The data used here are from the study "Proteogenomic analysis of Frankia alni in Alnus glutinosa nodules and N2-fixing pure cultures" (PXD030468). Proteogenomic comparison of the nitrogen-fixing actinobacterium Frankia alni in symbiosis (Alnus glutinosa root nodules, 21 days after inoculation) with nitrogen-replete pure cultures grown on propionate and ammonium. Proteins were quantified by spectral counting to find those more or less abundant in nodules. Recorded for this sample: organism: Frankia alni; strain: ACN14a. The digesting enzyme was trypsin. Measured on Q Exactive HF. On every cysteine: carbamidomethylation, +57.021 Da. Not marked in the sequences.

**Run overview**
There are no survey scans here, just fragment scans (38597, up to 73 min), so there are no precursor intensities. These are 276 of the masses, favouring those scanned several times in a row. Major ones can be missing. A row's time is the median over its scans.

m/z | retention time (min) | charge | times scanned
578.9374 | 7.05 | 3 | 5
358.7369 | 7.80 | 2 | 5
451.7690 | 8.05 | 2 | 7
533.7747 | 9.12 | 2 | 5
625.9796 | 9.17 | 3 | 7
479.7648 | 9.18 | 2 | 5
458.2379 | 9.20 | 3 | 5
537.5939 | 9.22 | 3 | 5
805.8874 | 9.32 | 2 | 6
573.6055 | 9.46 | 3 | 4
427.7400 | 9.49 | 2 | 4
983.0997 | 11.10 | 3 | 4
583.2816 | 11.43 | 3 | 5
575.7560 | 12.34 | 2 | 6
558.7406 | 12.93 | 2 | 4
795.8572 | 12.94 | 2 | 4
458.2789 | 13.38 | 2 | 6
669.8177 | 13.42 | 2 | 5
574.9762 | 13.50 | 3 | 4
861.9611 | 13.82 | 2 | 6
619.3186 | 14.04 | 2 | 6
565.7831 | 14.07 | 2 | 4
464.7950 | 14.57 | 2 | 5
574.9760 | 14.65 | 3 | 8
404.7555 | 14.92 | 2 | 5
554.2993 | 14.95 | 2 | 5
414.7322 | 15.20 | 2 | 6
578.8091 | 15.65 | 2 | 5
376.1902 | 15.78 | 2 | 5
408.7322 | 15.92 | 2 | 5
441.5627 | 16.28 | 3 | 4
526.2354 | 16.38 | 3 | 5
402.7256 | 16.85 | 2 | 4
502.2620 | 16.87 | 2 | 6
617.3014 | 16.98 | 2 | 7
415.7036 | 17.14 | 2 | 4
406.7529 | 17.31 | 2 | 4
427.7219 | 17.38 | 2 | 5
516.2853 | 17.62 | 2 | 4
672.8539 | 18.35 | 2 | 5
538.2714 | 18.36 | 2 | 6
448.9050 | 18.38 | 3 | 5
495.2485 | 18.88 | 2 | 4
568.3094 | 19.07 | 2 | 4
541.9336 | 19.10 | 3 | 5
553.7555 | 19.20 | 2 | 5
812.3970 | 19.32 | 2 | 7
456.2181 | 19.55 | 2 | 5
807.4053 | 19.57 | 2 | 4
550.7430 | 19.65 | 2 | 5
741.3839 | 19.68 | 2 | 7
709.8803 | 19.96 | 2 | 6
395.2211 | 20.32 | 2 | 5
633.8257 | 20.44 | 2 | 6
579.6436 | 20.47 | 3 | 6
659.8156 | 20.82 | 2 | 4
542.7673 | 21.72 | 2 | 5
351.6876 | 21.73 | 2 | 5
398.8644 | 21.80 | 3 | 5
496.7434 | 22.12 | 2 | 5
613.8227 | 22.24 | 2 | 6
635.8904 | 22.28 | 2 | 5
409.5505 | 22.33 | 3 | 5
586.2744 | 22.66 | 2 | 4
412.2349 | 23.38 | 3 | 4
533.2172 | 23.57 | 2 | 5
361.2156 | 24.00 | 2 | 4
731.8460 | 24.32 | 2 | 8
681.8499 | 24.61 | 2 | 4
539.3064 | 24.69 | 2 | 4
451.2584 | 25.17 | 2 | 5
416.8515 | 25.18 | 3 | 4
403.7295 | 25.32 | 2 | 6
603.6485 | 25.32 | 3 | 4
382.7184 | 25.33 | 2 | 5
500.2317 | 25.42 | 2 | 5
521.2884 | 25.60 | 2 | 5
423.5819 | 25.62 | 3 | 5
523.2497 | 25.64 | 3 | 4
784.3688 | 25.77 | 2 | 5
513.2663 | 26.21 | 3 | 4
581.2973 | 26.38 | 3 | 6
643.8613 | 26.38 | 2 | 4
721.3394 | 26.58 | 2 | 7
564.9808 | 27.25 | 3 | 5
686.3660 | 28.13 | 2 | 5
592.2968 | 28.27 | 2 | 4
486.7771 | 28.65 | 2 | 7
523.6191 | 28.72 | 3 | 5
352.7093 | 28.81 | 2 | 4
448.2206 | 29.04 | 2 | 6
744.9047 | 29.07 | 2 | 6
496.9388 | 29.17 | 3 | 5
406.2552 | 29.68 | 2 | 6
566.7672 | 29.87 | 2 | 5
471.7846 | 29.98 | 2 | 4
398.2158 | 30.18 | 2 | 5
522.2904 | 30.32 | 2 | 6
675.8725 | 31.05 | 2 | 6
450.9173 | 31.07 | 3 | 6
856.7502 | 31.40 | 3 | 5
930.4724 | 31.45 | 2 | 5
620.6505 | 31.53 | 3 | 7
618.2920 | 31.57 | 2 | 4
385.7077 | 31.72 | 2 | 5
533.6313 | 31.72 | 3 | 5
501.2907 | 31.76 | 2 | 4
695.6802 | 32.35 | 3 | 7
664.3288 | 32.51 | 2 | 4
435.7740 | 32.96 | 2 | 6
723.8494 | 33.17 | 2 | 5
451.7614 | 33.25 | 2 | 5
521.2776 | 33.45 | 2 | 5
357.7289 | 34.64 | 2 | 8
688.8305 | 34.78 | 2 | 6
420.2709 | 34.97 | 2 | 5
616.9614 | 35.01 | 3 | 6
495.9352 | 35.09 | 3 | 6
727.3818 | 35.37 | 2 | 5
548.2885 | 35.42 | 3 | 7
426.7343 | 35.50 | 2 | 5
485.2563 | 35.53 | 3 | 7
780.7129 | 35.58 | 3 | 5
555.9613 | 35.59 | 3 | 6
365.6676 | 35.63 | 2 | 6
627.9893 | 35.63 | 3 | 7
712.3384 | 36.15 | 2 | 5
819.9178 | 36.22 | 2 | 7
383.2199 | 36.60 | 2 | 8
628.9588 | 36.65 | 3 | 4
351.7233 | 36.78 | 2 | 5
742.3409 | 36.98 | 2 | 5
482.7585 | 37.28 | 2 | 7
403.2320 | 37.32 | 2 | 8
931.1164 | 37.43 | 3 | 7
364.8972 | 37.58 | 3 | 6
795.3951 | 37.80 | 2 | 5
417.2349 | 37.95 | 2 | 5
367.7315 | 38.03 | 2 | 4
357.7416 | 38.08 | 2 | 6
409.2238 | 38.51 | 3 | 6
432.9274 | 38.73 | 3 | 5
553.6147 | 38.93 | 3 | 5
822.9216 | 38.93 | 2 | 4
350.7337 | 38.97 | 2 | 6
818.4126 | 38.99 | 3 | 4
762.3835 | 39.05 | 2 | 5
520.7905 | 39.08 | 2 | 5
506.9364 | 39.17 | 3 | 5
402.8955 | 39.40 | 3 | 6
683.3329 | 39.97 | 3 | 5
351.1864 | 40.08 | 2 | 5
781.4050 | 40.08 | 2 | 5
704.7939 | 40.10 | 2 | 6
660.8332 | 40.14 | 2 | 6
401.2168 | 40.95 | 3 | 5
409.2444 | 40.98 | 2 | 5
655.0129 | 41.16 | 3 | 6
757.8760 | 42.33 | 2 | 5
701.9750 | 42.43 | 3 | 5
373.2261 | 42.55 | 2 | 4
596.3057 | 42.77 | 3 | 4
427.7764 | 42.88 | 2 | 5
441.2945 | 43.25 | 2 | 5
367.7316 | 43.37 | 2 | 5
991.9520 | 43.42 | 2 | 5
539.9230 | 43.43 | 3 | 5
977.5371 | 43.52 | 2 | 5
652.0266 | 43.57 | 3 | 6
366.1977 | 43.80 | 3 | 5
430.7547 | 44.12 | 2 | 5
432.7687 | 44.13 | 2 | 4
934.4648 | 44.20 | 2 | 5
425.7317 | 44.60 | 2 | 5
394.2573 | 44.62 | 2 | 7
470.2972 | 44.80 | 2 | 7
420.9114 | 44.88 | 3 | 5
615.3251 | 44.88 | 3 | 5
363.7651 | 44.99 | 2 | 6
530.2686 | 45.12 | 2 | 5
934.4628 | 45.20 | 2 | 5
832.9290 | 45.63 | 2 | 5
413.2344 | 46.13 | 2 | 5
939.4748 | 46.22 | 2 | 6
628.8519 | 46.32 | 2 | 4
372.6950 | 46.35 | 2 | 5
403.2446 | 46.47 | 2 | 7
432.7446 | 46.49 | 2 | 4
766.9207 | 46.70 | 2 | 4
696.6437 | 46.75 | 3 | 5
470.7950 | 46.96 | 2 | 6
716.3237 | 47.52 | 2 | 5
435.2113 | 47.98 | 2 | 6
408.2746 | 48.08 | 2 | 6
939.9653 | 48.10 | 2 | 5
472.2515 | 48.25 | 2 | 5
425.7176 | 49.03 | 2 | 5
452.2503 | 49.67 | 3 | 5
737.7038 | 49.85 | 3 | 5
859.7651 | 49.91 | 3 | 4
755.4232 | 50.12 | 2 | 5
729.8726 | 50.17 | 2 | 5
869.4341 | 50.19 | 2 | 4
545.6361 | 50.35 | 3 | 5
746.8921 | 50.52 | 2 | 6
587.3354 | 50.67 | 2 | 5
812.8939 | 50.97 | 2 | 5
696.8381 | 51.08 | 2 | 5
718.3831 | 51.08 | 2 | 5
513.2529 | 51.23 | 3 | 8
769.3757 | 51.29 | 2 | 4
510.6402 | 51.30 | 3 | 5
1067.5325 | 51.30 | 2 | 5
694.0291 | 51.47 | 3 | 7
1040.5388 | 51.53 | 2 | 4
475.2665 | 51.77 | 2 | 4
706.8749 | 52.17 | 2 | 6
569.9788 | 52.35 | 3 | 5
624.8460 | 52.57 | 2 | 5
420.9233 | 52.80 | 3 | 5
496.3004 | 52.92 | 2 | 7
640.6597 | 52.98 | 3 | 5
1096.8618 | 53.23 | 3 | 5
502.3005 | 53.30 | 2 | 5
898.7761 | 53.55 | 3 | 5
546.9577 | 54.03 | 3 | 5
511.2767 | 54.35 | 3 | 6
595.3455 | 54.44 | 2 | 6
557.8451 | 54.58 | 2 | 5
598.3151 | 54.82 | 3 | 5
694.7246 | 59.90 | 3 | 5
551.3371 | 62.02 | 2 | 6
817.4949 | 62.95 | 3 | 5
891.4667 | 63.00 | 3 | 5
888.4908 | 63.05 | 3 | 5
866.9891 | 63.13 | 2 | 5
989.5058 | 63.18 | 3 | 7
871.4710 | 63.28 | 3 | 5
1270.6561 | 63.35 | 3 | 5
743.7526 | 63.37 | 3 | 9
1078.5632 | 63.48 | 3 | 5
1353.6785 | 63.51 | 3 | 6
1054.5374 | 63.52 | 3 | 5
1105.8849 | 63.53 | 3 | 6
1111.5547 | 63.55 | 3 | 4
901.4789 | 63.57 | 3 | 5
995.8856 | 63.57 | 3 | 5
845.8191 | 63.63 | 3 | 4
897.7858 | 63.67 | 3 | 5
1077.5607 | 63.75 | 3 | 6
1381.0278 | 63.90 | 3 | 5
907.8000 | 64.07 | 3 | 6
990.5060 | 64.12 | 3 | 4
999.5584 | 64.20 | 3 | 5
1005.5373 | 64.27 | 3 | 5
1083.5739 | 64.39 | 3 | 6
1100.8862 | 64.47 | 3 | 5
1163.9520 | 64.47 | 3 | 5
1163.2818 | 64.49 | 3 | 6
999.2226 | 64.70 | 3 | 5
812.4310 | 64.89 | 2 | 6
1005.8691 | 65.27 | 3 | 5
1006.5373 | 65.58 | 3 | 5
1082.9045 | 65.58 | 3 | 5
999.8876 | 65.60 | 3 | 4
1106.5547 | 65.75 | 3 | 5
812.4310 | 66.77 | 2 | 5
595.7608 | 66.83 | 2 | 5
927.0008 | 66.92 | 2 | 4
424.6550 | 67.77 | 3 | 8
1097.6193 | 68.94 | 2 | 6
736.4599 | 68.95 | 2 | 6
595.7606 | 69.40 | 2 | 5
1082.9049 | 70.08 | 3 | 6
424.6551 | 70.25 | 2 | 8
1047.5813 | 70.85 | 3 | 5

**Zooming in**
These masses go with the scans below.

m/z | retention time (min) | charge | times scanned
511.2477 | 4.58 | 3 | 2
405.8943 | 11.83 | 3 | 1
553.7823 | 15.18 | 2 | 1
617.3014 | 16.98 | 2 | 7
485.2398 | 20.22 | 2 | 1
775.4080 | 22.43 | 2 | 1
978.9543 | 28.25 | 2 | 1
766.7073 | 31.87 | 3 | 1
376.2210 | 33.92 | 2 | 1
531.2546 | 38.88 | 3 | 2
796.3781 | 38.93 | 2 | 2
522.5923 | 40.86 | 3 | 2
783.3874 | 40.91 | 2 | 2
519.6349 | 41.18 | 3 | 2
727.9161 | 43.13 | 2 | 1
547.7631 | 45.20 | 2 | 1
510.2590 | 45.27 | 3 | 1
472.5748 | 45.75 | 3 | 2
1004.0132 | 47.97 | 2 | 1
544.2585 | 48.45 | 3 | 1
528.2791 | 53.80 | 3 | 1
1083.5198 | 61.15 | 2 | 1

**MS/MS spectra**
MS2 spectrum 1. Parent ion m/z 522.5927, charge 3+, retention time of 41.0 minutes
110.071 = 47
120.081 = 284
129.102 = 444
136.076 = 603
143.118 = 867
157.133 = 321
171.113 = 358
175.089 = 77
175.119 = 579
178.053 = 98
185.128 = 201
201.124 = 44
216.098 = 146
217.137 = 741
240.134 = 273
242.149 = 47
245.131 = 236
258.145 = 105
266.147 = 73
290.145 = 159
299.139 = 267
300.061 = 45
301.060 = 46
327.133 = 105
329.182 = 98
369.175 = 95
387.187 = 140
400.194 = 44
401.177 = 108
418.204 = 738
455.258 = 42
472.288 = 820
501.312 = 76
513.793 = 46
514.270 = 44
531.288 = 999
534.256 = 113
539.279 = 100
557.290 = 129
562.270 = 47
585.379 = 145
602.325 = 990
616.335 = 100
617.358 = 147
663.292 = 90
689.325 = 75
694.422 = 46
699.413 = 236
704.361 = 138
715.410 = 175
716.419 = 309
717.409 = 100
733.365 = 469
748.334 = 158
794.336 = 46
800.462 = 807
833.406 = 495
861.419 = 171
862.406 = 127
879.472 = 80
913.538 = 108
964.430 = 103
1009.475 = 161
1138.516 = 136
Proposed peptides:
- AVEKEFEMALQDR	99%
Fragment annotation:
mz,ion
175.119,y(1)
290.145,y(2)
418.204,y(3)
531.288,y(4)
266.147,y(4)++
602.325,y(5)
733.365,y(6)
862.406,y(7)
1009.475,y(8)
1138.516,y(9)
171.113,b(2)
557.290,b(5)
704.361,b(6)
833.406,b(7)
400.194,y(3)-H2O
401.177,y(3)-NH3
689.325,y(11)-H2O++
539.279,b(5)-H2O
143.118,a(2)
157.133,int(AL-CO)
185.128,int(AL)
240.134,int(EK-H2O)
242.149,int(LQ)
258.145,int(EK)
369.175,int(EKE-H2O)
387.187,int(EKE)
534.256,int(EKEF)
120.081,imm. F

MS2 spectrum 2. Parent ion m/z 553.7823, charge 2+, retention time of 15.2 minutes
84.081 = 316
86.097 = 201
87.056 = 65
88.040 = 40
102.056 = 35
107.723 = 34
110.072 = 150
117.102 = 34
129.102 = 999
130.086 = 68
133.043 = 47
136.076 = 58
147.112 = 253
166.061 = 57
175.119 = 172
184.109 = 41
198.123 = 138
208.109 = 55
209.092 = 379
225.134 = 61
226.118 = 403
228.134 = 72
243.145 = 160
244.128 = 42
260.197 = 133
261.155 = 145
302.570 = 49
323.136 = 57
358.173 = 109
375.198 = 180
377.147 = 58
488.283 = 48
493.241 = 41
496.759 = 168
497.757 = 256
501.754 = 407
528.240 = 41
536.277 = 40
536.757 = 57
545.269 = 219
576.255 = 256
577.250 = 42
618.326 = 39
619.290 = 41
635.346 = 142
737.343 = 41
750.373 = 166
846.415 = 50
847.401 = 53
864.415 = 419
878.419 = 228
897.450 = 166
Proposed peptides: no reliable match

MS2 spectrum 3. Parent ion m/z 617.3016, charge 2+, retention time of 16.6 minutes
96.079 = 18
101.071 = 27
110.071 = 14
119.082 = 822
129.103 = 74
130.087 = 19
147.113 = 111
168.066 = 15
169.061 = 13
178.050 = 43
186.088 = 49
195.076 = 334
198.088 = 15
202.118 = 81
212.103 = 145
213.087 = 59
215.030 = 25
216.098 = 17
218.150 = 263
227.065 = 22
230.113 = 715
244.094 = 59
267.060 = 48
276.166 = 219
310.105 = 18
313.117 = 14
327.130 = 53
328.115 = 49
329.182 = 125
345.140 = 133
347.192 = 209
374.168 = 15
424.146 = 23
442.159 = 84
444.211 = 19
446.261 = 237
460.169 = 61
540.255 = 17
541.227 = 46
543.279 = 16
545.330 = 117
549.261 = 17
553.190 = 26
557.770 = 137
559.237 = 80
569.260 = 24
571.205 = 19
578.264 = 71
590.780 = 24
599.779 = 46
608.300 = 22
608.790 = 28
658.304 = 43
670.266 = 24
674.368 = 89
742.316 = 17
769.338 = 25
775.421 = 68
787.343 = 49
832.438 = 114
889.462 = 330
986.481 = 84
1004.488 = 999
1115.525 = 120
Proposed peptides:
- TQDGGTEVVEAK	99%
Fragment annotation:
mz,ion
147.113,y(1)
218.150,y(2)
347.192,y(3)
446.261,y(4)
545.330,y(5)
674.368,y(6)
775.421,y(7)
832.438,y(8)
889.462,y(9)
1004.488,y(10)
230.113,b(2)
345.140,b(3)
129.103,y(1)-H2O
130.087,y(1)-NH3
329.182,y(3)-H2O
986.481,y(10)-H2O
1115.525,y(11)-NH3
557.770,y(11)-H2O++
212.103,b(2)-H2O
213.087,b(2)-NH3
327.130,b(3)-H2O
328.115,b(3)-NH3
442.159,b(5)-NH3
202.118,a(2)
608.300,precursor-H2O++
608.790,precursor-NH3++
198.088,int(GGT-H2O)
216.098,int(GGT)
244.094,int(QD)
101.071,imm. Q

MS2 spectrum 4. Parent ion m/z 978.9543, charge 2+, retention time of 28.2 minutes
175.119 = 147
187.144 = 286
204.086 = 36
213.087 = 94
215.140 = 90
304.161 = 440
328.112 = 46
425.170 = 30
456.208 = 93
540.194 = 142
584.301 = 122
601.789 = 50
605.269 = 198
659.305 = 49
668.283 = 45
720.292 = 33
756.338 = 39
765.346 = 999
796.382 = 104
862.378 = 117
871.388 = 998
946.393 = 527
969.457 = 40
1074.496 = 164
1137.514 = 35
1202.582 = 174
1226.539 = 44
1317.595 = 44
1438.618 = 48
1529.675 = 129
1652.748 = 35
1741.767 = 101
Proposed peptides:
- TIPDPDDKKPEDWDER at M+1	99%
Fragment annotation:
mz,ion
175.119,y(1)
304.161,y(2)
605.269,y(4)
720.292,y(5)
946.393,y(7)
1074.496,y(8)
1202.582,y(9)
601.789,y(9)++
1317.595,y(10)
659.305,y(10)++
1529.675,y(12)
765.346,y(12)++
1741.767,y(14)
871.388,y(14)++
215.140,b(2)
1652.748,b(14)
756.338,y(12)-H2O++
862.378,y(14)-H2O++
187.144,a(2)
969.457,precursor-H2O++
213.087,int(PD)
328.112,int(DPD)
425.170,int(PDPD)
456.208,int(PDDK)
540.194,int(PDPDD)
584.301,int(PDDKK)
668.283,int(PDPDDK)

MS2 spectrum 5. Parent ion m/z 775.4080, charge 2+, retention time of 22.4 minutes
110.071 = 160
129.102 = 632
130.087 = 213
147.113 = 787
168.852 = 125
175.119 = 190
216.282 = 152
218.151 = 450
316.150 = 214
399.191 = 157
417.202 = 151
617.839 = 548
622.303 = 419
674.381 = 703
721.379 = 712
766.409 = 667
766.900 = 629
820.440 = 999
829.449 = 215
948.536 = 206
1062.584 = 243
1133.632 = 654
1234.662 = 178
Proposed peptides:
- SDLTANKVVSSETAK	99%
Fragment annotation:
mz,ion
147.113,y(1)
218.151,y(2)
622.303,y(6)
721.379,y(7)
820.440,y(8)
948.536,y(9)
1062.584,y(10)
1133.632,y(11)
1234.662,y(12)
617.839,y(12)++
674.381,y(13)++
316.150,b(3)
417.202,b(4)
829.449,b(8)
129.102,y(1)-H2O
130.087,y(1)-NH3
399.191,b(4)-H2O
766.409,precursor-H2O++
766.900,precursor-NH3++

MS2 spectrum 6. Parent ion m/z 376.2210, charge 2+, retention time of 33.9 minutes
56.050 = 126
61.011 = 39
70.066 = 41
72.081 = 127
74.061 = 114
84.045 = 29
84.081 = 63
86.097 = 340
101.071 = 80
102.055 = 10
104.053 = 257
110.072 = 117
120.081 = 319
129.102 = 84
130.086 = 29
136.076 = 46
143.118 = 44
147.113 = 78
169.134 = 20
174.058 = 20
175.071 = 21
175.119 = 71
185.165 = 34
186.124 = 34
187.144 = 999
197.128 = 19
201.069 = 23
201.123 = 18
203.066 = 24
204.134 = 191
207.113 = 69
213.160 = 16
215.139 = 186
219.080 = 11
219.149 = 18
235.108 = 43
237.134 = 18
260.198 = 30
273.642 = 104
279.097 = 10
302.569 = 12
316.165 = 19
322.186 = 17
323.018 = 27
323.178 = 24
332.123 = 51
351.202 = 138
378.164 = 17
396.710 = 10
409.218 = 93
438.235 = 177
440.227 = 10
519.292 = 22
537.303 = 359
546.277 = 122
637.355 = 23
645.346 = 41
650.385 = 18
Proposed peptides:
- TIVSFGK	50%
- TLVSFGK	50%
Leucine and isoleucine cannot be told apart here.
Fragment annotation (best match):
mz,ion
147.113,y(1)
204.134,y(2)
351.202,y(3)
438.235,y(4)
537.303,y(5)
650.385,y(6)
215.139,b(2)
129.102,y(1)-H2O
130.086,y(1)-NH3
186.124,y(2)-H2O
519.292,y(5)-H2O
197.128,b(2)-H2O
74.061,a(1)
187.144,a(2)
185.165,int(IV-CO)
207.113,int(SF-CO)
213.160,int(IV)
235.108,int(SF)
72.081,imm. V
84.081,imm. K-NH3
86.097,imm. L/I
120.081,imm. F

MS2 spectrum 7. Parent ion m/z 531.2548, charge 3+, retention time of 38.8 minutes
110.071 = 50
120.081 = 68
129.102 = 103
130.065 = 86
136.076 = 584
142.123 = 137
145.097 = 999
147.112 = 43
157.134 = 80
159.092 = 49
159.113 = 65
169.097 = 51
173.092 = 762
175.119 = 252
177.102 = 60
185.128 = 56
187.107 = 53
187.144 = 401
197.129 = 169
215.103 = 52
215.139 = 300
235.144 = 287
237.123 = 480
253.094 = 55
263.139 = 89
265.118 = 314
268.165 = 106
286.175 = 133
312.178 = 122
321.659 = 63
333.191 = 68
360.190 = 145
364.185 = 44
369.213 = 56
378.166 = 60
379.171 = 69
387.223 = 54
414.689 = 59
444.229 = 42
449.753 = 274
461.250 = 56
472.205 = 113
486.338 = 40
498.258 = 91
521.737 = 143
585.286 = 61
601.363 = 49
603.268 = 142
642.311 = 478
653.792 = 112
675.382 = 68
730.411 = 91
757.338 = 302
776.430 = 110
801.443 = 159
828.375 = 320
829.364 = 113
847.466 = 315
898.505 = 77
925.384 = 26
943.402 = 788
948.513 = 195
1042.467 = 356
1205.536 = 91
Proposed peptides:
- TALTYIDGSGN(+0.98)WHR	95%
Fragment annotation:
mz,ion
175.119,y(1)
312.178,y(2)
498.258,y(3)
757.338,y(6)
379.171,y(6)++
1042.467,y(9)
521.737,y(9)++
1205.536,y(10)
603.268,y(10)++
653.792,y(11)++
173.092,b(2)
286.175,b(3)
387.223,b(4)
268.165,b(3)-H2O
369.213,b(4)-H2O
145.097,a(2)
110.071,imm. H
136.076,imm. Y
159.092,imm. W

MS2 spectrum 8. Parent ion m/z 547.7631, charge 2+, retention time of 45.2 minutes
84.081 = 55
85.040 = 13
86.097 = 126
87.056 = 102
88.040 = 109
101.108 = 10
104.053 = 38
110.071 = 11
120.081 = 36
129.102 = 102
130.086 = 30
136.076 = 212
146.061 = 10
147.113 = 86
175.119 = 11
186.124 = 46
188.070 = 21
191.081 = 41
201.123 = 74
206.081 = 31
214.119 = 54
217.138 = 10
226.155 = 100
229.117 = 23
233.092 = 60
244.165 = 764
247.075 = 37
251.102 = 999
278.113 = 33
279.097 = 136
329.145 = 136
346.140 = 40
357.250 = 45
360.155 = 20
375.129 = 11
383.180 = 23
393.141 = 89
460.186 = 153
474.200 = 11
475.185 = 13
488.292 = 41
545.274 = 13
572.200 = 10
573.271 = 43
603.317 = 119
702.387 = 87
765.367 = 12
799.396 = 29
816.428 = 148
Proposed peptides:
- DYNVDMIPK	99%
Fragment annotation:
mz,ion
147.113,y(1)
244.165,y(2)
357.250,y(3)
488.292,y(4)
603.317,y(5)
702.387,y(6)
816.428,y(7)
279.097,b(2)
393.141,b(3)
129.102,y(1)-H2O
130.086,y(1)-NH3
226.155,y(2)-H2O
799.396,y(7)-NH3
375.129,b(3)-H2O
474.200,b(4)-H2O
475.185,b(4)-NH3
88.040,a(1)
251.102,a(2)
186.124,int(NV-CO)
214.119,int(NV)
247.075,int(DM)
278.113,int(YN)
329.145,int(NVD)
346.140,int(VDM)
460.186,int(NVDM)
84.081,imm. K-NH3
86.097,imm. L/I
87.056,imm. N
101.108,imm. K
104.053,imm. M
136.076,imm. Y

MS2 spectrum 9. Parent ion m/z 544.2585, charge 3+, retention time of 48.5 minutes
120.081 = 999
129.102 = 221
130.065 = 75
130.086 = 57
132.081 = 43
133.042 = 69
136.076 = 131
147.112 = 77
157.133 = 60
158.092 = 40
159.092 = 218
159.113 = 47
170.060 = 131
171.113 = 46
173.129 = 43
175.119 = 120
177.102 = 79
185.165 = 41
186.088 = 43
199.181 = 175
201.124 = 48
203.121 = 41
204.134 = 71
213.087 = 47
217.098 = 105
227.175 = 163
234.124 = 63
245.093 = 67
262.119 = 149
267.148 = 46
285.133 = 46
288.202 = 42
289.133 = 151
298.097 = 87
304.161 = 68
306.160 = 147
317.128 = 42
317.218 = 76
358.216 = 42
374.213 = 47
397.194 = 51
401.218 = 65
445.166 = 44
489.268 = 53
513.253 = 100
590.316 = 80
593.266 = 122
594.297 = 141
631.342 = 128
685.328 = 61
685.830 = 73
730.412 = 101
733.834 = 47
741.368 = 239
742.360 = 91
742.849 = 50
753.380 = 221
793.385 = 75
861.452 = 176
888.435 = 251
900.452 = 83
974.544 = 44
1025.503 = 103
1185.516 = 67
Proposed peptides:
- FNAICHFFGYQAR	99%
Fragment annotation:
mz,ion
175.119,y(1)
374.213,y(3)
594.297,y(5)
741.368,y(6)
888.435,y(7)
1025.503,y(8)
513.253,y(8)++
1185.516,y(9)
593.266,y(9)++
685.328,y(11)++
742.360,y(12)++
262.119,b(2)
158.092,y(1)-NH3
733.834,y(12)-NH3++
245.093,b(2)-NH3
234.124,a(2)
186.088,int(NA)
285.133,int(HF)
298.097,int(CH)
445.166,int(CHF)
120.081,imm. F
133.042,imm. C(cam)
136.076,imm. Y
685.830,y(11)++ isotope

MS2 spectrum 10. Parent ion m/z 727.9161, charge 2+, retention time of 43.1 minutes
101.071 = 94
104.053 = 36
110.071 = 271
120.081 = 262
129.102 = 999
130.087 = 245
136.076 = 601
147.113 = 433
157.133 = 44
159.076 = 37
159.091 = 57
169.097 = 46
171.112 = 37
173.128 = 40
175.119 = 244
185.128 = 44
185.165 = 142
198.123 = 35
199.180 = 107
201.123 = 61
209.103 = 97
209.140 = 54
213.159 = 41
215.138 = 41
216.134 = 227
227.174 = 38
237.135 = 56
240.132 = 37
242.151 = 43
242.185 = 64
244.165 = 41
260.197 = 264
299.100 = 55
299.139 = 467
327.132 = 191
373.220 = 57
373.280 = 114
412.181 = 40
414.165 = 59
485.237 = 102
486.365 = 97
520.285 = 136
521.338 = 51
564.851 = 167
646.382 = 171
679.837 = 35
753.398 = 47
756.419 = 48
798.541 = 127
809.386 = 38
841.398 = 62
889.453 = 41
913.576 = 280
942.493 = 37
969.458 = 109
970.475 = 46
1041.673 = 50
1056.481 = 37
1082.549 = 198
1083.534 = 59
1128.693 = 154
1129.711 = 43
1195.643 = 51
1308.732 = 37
Proposed peptides: unassigned

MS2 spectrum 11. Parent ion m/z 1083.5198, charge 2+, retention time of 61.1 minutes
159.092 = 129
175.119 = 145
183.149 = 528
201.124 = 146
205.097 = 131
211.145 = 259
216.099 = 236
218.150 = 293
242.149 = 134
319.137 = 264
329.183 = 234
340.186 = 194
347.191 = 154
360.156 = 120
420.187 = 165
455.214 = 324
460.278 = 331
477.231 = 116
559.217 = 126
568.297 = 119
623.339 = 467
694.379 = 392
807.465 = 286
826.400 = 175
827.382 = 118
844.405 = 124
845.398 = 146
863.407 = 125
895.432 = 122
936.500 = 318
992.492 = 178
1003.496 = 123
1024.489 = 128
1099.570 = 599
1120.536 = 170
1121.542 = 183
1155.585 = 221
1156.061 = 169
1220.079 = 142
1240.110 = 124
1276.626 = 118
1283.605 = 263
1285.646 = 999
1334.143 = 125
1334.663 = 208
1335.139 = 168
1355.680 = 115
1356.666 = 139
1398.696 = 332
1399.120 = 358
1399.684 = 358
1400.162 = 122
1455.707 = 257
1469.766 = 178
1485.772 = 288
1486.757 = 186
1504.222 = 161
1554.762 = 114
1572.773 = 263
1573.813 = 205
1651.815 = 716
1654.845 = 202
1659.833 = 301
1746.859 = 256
Proposed peptides:
- FGNTSSSSIWYELAYIEAK	35%
- FGNTSSSSIWYELAYLEAK	30%
- FGNTSSSSLWYELAYIEAK	30%
Leucine and isoleucine cannot be told apart here.
Fragment annotation (best match):
mz,ion
218.150,y(2)
347.191,y(3)
460.278,y(4)
623.339,y(5)
694.379,y(6)
807.465,y(7)
936.500,y(8)
1099.570,y(9)
1285.646,y(10)
1485.772,y(12)
1572.773,y(13)
1659.833,y(14)
1746.859,y(15)
205.097,b(2)
319.137,b(3)
420.187,b(4)
201.124,y(2)-NH3
329.183,y(3)-H2O
1554.762,y(13)-H2O
216.099,int(NT)
477.231,int(YELA)
159.092,imm. W

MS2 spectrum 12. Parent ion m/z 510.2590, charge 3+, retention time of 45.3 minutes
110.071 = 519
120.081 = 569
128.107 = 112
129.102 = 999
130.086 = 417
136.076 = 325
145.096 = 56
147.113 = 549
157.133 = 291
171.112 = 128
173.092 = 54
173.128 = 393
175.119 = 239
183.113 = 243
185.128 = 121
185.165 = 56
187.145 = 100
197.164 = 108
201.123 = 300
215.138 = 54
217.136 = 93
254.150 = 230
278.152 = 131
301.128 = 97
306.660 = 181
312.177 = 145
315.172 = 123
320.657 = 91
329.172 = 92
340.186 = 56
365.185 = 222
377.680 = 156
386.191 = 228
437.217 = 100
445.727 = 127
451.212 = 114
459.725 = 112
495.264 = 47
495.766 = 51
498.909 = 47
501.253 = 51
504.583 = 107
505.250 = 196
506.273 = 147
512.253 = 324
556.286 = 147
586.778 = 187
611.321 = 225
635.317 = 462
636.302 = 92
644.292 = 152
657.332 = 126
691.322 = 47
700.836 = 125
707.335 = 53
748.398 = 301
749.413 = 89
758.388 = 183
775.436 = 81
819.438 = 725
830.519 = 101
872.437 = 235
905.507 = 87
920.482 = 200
Proposed peptides:
- KLDYHNFVFSMK	99%
Fragment annotation:
mz,ion
147.113,y(1)
278.152,y(2)
365.185,y(3)
512.253,y(4)
611.321,y(5)
758.388,y(6)
872.437,y(7)
505.250,y(8)++
586.778,y(9)++
644.292,y(10)++
700.836,y(11)++
657.332,b(5)
329.172,b(5)++
386.191,b(6)++
459.725,b(7)++
129.102,y(1)-H2O
130.086,y(1)-NH3
340.186,b(3)-NH3
320.657,b(5)-NH3++
377.680,b(6)-NH3++
451.212,b(7)-NH3++
504.583,precursor-NH3+++
301.128,int(YH)
110.071,imm. H
120.081,imm. F
136.076,imm. Y

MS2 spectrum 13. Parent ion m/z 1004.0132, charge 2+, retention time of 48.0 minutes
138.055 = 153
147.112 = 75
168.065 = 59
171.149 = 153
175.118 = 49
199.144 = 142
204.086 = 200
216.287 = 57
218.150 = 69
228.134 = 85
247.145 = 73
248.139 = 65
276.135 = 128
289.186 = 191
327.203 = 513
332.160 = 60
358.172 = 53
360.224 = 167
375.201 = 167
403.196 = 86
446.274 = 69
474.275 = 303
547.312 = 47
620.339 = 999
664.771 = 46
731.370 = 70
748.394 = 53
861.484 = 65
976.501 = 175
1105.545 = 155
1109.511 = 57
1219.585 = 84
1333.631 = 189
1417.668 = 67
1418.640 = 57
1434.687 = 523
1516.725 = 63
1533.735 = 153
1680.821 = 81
Proposed peptides:
- VVQFVTNNEDLQPYAAAK	99%
Fragment annotation:
mz,ion
147.112,y(1)
218.150,y(2)
289.186,y(3)
360.224,y(4)
620.339,y(6)
748.394,y(7)
861.484,y(8)
976.501,y(9)
1105.545,y(10)
1219.585,y(11)
1333.631,y(12)
1434.687,y(13)
1533.735,y(14)
1680.821,y(15)
199.144,b(2)
327.203,b(3)
474.275,b(4)
731.370,y(7)-NH3
1417.668,y(13)-NH3
1516.725,y(14)-NH3
171.149,a(2)
446.274,a(4)
228.134,int(VQ)
247.145,int(FV)
248.139,int(QF-CO)
276.135,int(QF)
332.160,int(PYA)
375.201,int(VQF)
403.196,int(PYAA)

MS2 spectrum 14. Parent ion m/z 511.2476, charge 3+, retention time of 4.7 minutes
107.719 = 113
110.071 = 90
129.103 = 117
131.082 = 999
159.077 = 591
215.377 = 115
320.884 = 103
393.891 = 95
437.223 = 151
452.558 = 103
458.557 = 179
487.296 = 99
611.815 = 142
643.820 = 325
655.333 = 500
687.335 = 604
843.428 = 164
Proposed peptides: no confident match

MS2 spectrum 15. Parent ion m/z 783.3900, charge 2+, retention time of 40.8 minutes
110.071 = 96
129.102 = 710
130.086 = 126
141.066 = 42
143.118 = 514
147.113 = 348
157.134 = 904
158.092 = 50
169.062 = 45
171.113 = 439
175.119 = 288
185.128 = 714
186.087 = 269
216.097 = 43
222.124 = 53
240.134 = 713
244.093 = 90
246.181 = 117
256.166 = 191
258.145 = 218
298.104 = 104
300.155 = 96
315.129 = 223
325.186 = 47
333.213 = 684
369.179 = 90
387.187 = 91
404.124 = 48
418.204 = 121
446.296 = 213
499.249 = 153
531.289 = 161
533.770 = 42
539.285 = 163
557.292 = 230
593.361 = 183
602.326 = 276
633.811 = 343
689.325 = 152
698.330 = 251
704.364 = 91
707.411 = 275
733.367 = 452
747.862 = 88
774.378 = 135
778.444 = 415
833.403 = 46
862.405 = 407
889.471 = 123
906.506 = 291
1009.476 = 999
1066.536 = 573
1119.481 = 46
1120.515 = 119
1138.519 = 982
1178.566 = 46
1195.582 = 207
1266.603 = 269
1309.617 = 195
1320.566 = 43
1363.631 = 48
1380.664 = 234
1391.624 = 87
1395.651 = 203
The same neutral mass as scan 1, at another charge and at about the same time. Recurring here: scan 1's y(1), y(3), y(4), y(5), y(6), y(7), y(8) and y(9).
Proposed peptides:
- AVEKEFEMALQDR	90%
Fragment annotation:
mz,ion
175.119,y(1)
418.204,y(3)
531.289,y(4)
602.326,y(5)
733.367,y(6)
862.405,y(7)
1009.476,y(8)
1138.519,y(9)
1266.603,y(10)
633.811,y(10)++
1395.651,y(11)
698.330,y(11)++
747.862,y(12)++
171.113,b(2)
300.155,b(3)
557.292,b(5)
704.364,b(6)
833.403,b(7)
158.092,y(1)-NH3
1120.515,y(9)-H2O
689.325,y(11)-H2O++
539.285,b(5)-H2O
143.118,a(2)
774.378,precursor-H2O++
216.097,int(QD-CO)
240.134,int(EK-H2O)
244.093,int(QD)
258.145,int(EK)
369.179,int(EKE-H2O)
387.187,int(EKE)
Further peaks fit a co-eluting peptide: AIANECQANFISVK (2+, m/z 782.89): y(1) 147.113, b(2) 185.128, y(2) 246.181, b(3) 256.166, y(3) 333.213, y(4) 446.296, b(5) 499.249, y(5) 593.361, y(6) 707.411, y(7) 778.444, y(8) 906.506, y(9) 1066.536, b(10) 1119.481, y(10) 1195.582, y(11) 1309.617, y(12) 1380.664

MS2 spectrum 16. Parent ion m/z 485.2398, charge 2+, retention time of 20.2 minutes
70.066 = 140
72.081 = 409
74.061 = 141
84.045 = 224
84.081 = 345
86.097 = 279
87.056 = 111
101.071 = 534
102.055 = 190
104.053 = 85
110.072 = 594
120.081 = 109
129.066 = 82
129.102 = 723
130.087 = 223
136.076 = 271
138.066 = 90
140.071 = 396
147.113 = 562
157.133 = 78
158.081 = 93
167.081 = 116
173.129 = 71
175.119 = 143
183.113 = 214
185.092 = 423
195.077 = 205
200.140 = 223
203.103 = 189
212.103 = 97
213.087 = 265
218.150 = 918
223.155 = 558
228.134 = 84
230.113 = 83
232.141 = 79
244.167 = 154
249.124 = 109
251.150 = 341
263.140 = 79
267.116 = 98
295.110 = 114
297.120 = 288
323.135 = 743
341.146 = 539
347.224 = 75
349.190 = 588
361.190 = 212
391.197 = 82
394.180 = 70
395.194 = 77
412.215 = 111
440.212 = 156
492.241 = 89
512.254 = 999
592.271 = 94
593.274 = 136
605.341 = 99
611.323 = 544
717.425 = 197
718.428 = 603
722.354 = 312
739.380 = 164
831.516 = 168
Proposed peptides: not identified

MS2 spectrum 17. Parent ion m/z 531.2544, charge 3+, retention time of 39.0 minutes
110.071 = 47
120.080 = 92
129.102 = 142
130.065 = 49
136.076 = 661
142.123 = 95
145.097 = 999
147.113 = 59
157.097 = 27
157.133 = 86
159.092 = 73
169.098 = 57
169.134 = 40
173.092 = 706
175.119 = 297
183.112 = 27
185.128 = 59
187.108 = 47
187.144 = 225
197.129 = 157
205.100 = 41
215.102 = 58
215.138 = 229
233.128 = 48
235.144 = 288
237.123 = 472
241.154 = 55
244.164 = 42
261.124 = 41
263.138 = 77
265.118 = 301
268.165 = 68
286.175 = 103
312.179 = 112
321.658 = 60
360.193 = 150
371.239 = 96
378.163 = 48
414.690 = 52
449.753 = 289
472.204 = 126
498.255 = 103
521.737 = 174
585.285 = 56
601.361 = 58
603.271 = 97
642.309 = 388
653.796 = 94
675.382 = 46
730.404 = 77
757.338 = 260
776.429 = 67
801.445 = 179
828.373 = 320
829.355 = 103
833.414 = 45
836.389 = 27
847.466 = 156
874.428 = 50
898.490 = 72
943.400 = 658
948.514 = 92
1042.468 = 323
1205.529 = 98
Same precursor as scan 7 and at about the same time. Shared peaks include that scan's y(2), y(3), y(6), y(9), y(9)++, y(10), y(10)++ and y(11)++.
Proposed peptides:
- TALTYIDGSGN(+0.98)WHR	95%
Fragment annotation:
mz,ion
175.119,y(1)
312.179,y(2)
498.255,y(3)
757.338,y(6)
1042.468,y(9)
521.737,y(9)++
1205.529,y(10)
603.271,y(10)++
653.796,y(11)++
173.092,b(2)
286.175,b(3)
268.165,b(3)-H2O
145.097,a(2)
157.133,int(AL-CO)
185.128,int(AL)
187.144,int(LT-CO)
197.129,int(LT-H2O)
215.138,int(LT)
237.123,int(TY-CO)
265.118,int(TY)
110.071,imm. H
136.076,imm. Y
159.092,imm. W

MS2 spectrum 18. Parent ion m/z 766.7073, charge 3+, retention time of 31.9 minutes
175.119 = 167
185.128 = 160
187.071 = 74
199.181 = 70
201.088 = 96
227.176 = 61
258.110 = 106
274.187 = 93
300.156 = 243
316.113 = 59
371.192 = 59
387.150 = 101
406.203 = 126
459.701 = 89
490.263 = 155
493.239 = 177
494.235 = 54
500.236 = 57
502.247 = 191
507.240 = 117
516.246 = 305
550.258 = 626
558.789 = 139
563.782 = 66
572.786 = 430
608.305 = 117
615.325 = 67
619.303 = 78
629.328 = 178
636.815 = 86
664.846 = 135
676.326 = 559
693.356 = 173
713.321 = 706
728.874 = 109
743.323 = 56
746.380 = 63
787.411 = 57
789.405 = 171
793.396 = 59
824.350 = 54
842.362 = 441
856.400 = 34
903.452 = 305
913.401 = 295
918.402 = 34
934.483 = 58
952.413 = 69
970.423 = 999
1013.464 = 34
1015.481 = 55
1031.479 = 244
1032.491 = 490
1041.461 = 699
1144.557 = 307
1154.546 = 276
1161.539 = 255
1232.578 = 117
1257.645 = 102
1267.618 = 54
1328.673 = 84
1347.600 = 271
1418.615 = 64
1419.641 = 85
Proposed peptides: unknown

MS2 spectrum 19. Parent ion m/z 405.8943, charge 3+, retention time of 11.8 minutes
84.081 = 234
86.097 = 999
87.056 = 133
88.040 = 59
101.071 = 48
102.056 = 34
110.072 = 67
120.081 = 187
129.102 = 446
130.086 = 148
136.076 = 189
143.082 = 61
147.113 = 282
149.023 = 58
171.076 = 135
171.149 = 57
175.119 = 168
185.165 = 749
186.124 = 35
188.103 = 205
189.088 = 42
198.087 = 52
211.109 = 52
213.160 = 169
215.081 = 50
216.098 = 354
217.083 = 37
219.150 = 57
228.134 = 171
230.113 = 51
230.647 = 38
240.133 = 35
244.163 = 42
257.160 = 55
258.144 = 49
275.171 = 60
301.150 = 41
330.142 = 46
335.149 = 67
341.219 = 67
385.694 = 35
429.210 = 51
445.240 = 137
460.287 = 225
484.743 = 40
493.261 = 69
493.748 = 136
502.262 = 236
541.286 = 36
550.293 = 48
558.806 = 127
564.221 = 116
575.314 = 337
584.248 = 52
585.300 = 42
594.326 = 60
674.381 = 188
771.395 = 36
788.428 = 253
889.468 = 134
Proposed peptides:
- VLNTNVDGKQK	99%
Fragment annotation:
mz,ion
147.113,y(1)
275.171,y(2)
460.287,y(4)
230.647,y(4)++
575.314,y(5)
674.381,y(6)
788.428,y(7)
889.468,y(8)
445.240,y(8)++
502.262,y(9)++
558.806,y(10)++
213.160,b(2)
129.102,y(1)-H2O
130.086,y(1)-NH3
257.160,y(2)-H2O
258.144,y(2)-NH3
771.395,y(7)-NH3
493.261,y(9)-H2O++
493.748,y(9)-NH3++
550.293,y(10)-NH3++
185.165,a(2)
186.124,int(GK)
188.103,int(NT-CO)
198.087,int(NT-H2O)
216.098,int(NT)
228.134,int(LN)
301.150,int(DGK)
330.142,int(NTN)
429.210,int(NTNV)
84.081,imm. K-NH3
86.097,imm. L/I
87.056,imm. N
88.040,imm. D
101.071,imm. Q

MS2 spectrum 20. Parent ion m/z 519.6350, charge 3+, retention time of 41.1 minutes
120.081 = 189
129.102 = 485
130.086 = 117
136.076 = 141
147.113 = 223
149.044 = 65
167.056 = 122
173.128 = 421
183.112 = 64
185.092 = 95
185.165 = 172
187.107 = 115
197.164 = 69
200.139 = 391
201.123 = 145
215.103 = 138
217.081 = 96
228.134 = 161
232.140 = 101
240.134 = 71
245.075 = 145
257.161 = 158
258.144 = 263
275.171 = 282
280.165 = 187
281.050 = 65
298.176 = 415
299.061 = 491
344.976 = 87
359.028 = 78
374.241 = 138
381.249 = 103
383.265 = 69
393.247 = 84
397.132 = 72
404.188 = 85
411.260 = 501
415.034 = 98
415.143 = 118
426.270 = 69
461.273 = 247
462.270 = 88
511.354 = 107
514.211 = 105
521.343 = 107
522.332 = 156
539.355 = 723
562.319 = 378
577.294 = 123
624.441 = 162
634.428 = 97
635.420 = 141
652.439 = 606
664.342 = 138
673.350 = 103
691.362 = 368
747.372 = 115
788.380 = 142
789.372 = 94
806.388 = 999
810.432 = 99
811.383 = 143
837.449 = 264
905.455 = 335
Proposed peptides:
- KLPSILVDETSVQK	99%
Fragment annotation:
mz,ion
147.113,y(1)
275.171,y(2)
374.241,y(3)
461.273,y(4)
562.319,y(5)
691.362,y(6)
806.388,y(7)
905.455,y(8)
426.270,b(4)
539.355,b(5)
652.439,b(6)
129.102,y(1)-H2O
130.086,y(1)-NH3
257.161,y(2)-H2O
258.144,y(2)-NH3
673.350,y(6)-H2O
788.380,y(7)-H2O
521.343,b(5)-H2O
522.332,b(5)-NH3
634.428,b(6)-H2O
624.441,a(6)
173.128,int(SI-CO)
183.112,int(SI-H2O)
185.092,int(PS)
187.107,int(SV)
200.139,int(VQ-CO)
201.123,int(SI)
215.103,int(VD)
217.081,int(DE-CO)
228.134,int(VQ)
245.075,int(DE)
280.165,int(LPS-H2O)
298.176,int(LPS)
411.260,int(LPSI)

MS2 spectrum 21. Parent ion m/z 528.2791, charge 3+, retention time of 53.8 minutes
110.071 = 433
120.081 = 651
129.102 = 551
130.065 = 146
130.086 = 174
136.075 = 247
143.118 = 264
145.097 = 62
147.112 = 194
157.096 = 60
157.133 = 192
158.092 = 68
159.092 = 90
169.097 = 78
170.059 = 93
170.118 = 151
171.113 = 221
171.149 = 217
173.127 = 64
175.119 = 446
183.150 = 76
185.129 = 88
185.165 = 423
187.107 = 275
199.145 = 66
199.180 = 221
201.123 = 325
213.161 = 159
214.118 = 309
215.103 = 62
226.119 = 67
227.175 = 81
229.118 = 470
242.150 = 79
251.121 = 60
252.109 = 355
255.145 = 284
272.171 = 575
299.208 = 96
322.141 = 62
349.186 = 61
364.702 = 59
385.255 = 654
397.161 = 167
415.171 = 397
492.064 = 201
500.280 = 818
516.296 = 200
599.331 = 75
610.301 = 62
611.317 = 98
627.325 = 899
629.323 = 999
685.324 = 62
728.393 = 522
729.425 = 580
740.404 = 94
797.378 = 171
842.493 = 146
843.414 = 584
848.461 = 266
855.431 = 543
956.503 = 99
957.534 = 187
Proposed peptides:
- HNYLVLDVEDIPR	99%
Fragment annotation:
mz,ion
175.119,y(1)
272.171,y(2)
385.255,y(3)
500.280,y(4)
629.323,y(5)
728.393,y(6)
364.702,y(6)++
843.414,y(7)
956.503,y(8)
252.109,b(2)
415.171,b(3)
627.325,b(5)
740.404,b(6)
855.431,b(7)
158.092,y(1)-NH3
255.145,y(2)-NH3
611.317,y(5)-H2O
397.161,b(3)-H2O
610.301,b(5)-NH3
599.331,a(5)
185.165,int(LV-CO)
187.107,int(DV-CO)
201.123,int(LD-CO)
213.161,int(LV)
215.103,int(DV)
229.118,int(LD)
110.071,imm. H
136.075,imm. Y

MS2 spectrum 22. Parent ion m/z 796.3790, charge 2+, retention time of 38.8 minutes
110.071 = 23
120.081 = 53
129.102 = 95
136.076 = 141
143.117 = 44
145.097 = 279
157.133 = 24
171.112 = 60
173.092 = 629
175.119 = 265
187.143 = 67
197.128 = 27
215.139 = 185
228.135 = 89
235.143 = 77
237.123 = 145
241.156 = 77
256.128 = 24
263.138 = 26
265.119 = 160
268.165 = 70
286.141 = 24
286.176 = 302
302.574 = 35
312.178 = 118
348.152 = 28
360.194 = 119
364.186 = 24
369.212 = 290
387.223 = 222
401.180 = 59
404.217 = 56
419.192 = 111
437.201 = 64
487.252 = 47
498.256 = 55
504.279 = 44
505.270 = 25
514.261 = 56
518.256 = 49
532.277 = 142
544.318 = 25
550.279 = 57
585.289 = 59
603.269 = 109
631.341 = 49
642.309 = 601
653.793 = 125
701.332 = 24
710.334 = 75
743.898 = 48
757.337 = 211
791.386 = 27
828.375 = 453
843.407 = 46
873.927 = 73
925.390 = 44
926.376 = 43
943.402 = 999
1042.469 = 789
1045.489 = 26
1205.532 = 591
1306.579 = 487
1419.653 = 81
The same neutral mass as scan 7, in a different charge state and at about the same time. Shared peaks include scan 7's y(1), y(2), y(3), y(6), y(9), y(10), y(10)++ and y(11)++.
Proposed peptides:
- TALTYIDGSGN(+0.98)WHR	95%
Fragment annotation:
mz,ion
175.119,y(1)
312.178,y(2)
498.256,y(3)
757.337,y(6)
1042.469,y(9)
1205.532,y(10)
603.269,y(10)++
1306.579,y(11)
653.793,y(11)++
1419.653,y(12)
710.334,y(12)++
173.092,b(2)
286.176,b(3)
387.223,b(4)
701.332,y(12)-H2O++
268.165,b(3)-H2O
369.212,b(4)-H2O
532.277,b(5)-H2O
145.097,a(2)
187.143,int(LT-CO)
197.128,int(LT-H2O)
215.139,int(LT)
237.123,int(TY-CO)
265.119,int(TY)
286.141,int(IDG)
110.071,imm. H
136.076,imm. Y

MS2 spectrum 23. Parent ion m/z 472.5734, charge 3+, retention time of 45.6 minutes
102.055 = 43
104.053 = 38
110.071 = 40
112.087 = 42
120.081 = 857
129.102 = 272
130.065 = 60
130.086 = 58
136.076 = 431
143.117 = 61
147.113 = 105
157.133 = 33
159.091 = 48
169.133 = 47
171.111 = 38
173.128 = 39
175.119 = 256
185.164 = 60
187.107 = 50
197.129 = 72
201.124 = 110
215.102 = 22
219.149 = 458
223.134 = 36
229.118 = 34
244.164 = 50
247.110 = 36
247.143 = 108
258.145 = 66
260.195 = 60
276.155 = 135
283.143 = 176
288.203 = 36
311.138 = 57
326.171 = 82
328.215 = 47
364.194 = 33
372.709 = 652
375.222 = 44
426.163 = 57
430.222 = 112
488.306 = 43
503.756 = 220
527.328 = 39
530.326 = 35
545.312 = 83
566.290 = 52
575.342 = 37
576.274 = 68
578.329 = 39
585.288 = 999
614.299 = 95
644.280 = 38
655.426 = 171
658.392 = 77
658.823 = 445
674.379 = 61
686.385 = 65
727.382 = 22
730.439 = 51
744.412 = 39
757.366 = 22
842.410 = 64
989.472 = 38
Proposed peptides:
- VFYFDIGENRR	99%
Fragment annotation:
mz,ion
175.119,y(1)
223.134,y(3)++
744.412,y(6)
372.709,y(6)++
430.222,y(7)++
503.756,y(8)++
585.288,y(9)++
658.823,y(10)++
247.143,b(2)
842.410,b(7)
614.299,y(5)-NH3
727.382,y(6)-NH3
364.194,y(6)-NH3++
989.472,y(8)-NH3
219.149,a(2)
143.117,int(IG-CO)
171.111,int(IG)
201.124,int(DI-CO)
229.118,int(DI)
283.143,int(FY-CO)
311.138,int(FY)
426.163,int(YFD)
102.055,imm. E
112.087,imm. R-NH3
120.081,imm. F
136.076,imm. Y

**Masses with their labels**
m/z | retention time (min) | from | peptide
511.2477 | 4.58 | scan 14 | unlabelled
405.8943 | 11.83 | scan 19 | VLNTNVDGKQK
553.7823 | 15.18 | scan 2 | unlabelled
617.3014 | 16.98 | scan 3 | TQDGGTEVVEAK
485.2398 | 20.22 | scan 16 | unlabelled
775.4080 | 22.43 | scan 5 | SDLTANKVVSSETAK
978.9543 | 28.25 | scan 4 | TIPDPDDKKPEDWDER at M+1
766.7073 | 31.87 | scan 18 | unlabelled
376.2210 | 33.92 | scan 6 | TIVSFGK (I or L uncertain)
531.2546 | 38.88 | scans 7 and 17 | TALTYIDGSGN(+0.98)WHR
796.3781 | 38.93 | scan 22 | TALTYIDGSGN(+0.98)WHR
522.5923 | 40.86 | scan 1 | AVEKEFEMALQDR
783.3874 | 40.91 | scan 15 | AVEKEFEMALQDR
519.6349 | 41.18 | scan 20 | KLPSILVDETSVQK
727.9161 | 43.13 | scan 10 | unlabelled
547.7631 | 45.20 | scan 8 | DYNVDMIPK
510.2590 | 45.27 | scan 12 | KLDYHNFVFSMK
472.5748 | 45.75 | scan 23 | VFYFDIGENRR
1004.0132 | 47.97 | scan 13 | VVQFVTNNEDLQPYAAAK
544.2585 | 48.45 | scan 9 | FNAICHFFGYQAR
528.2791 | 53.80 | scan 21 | HNYLVLDVEDIPR
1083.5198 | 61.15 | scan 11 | FGNTSSSSIWYELAYIEAK (I or L uncertain)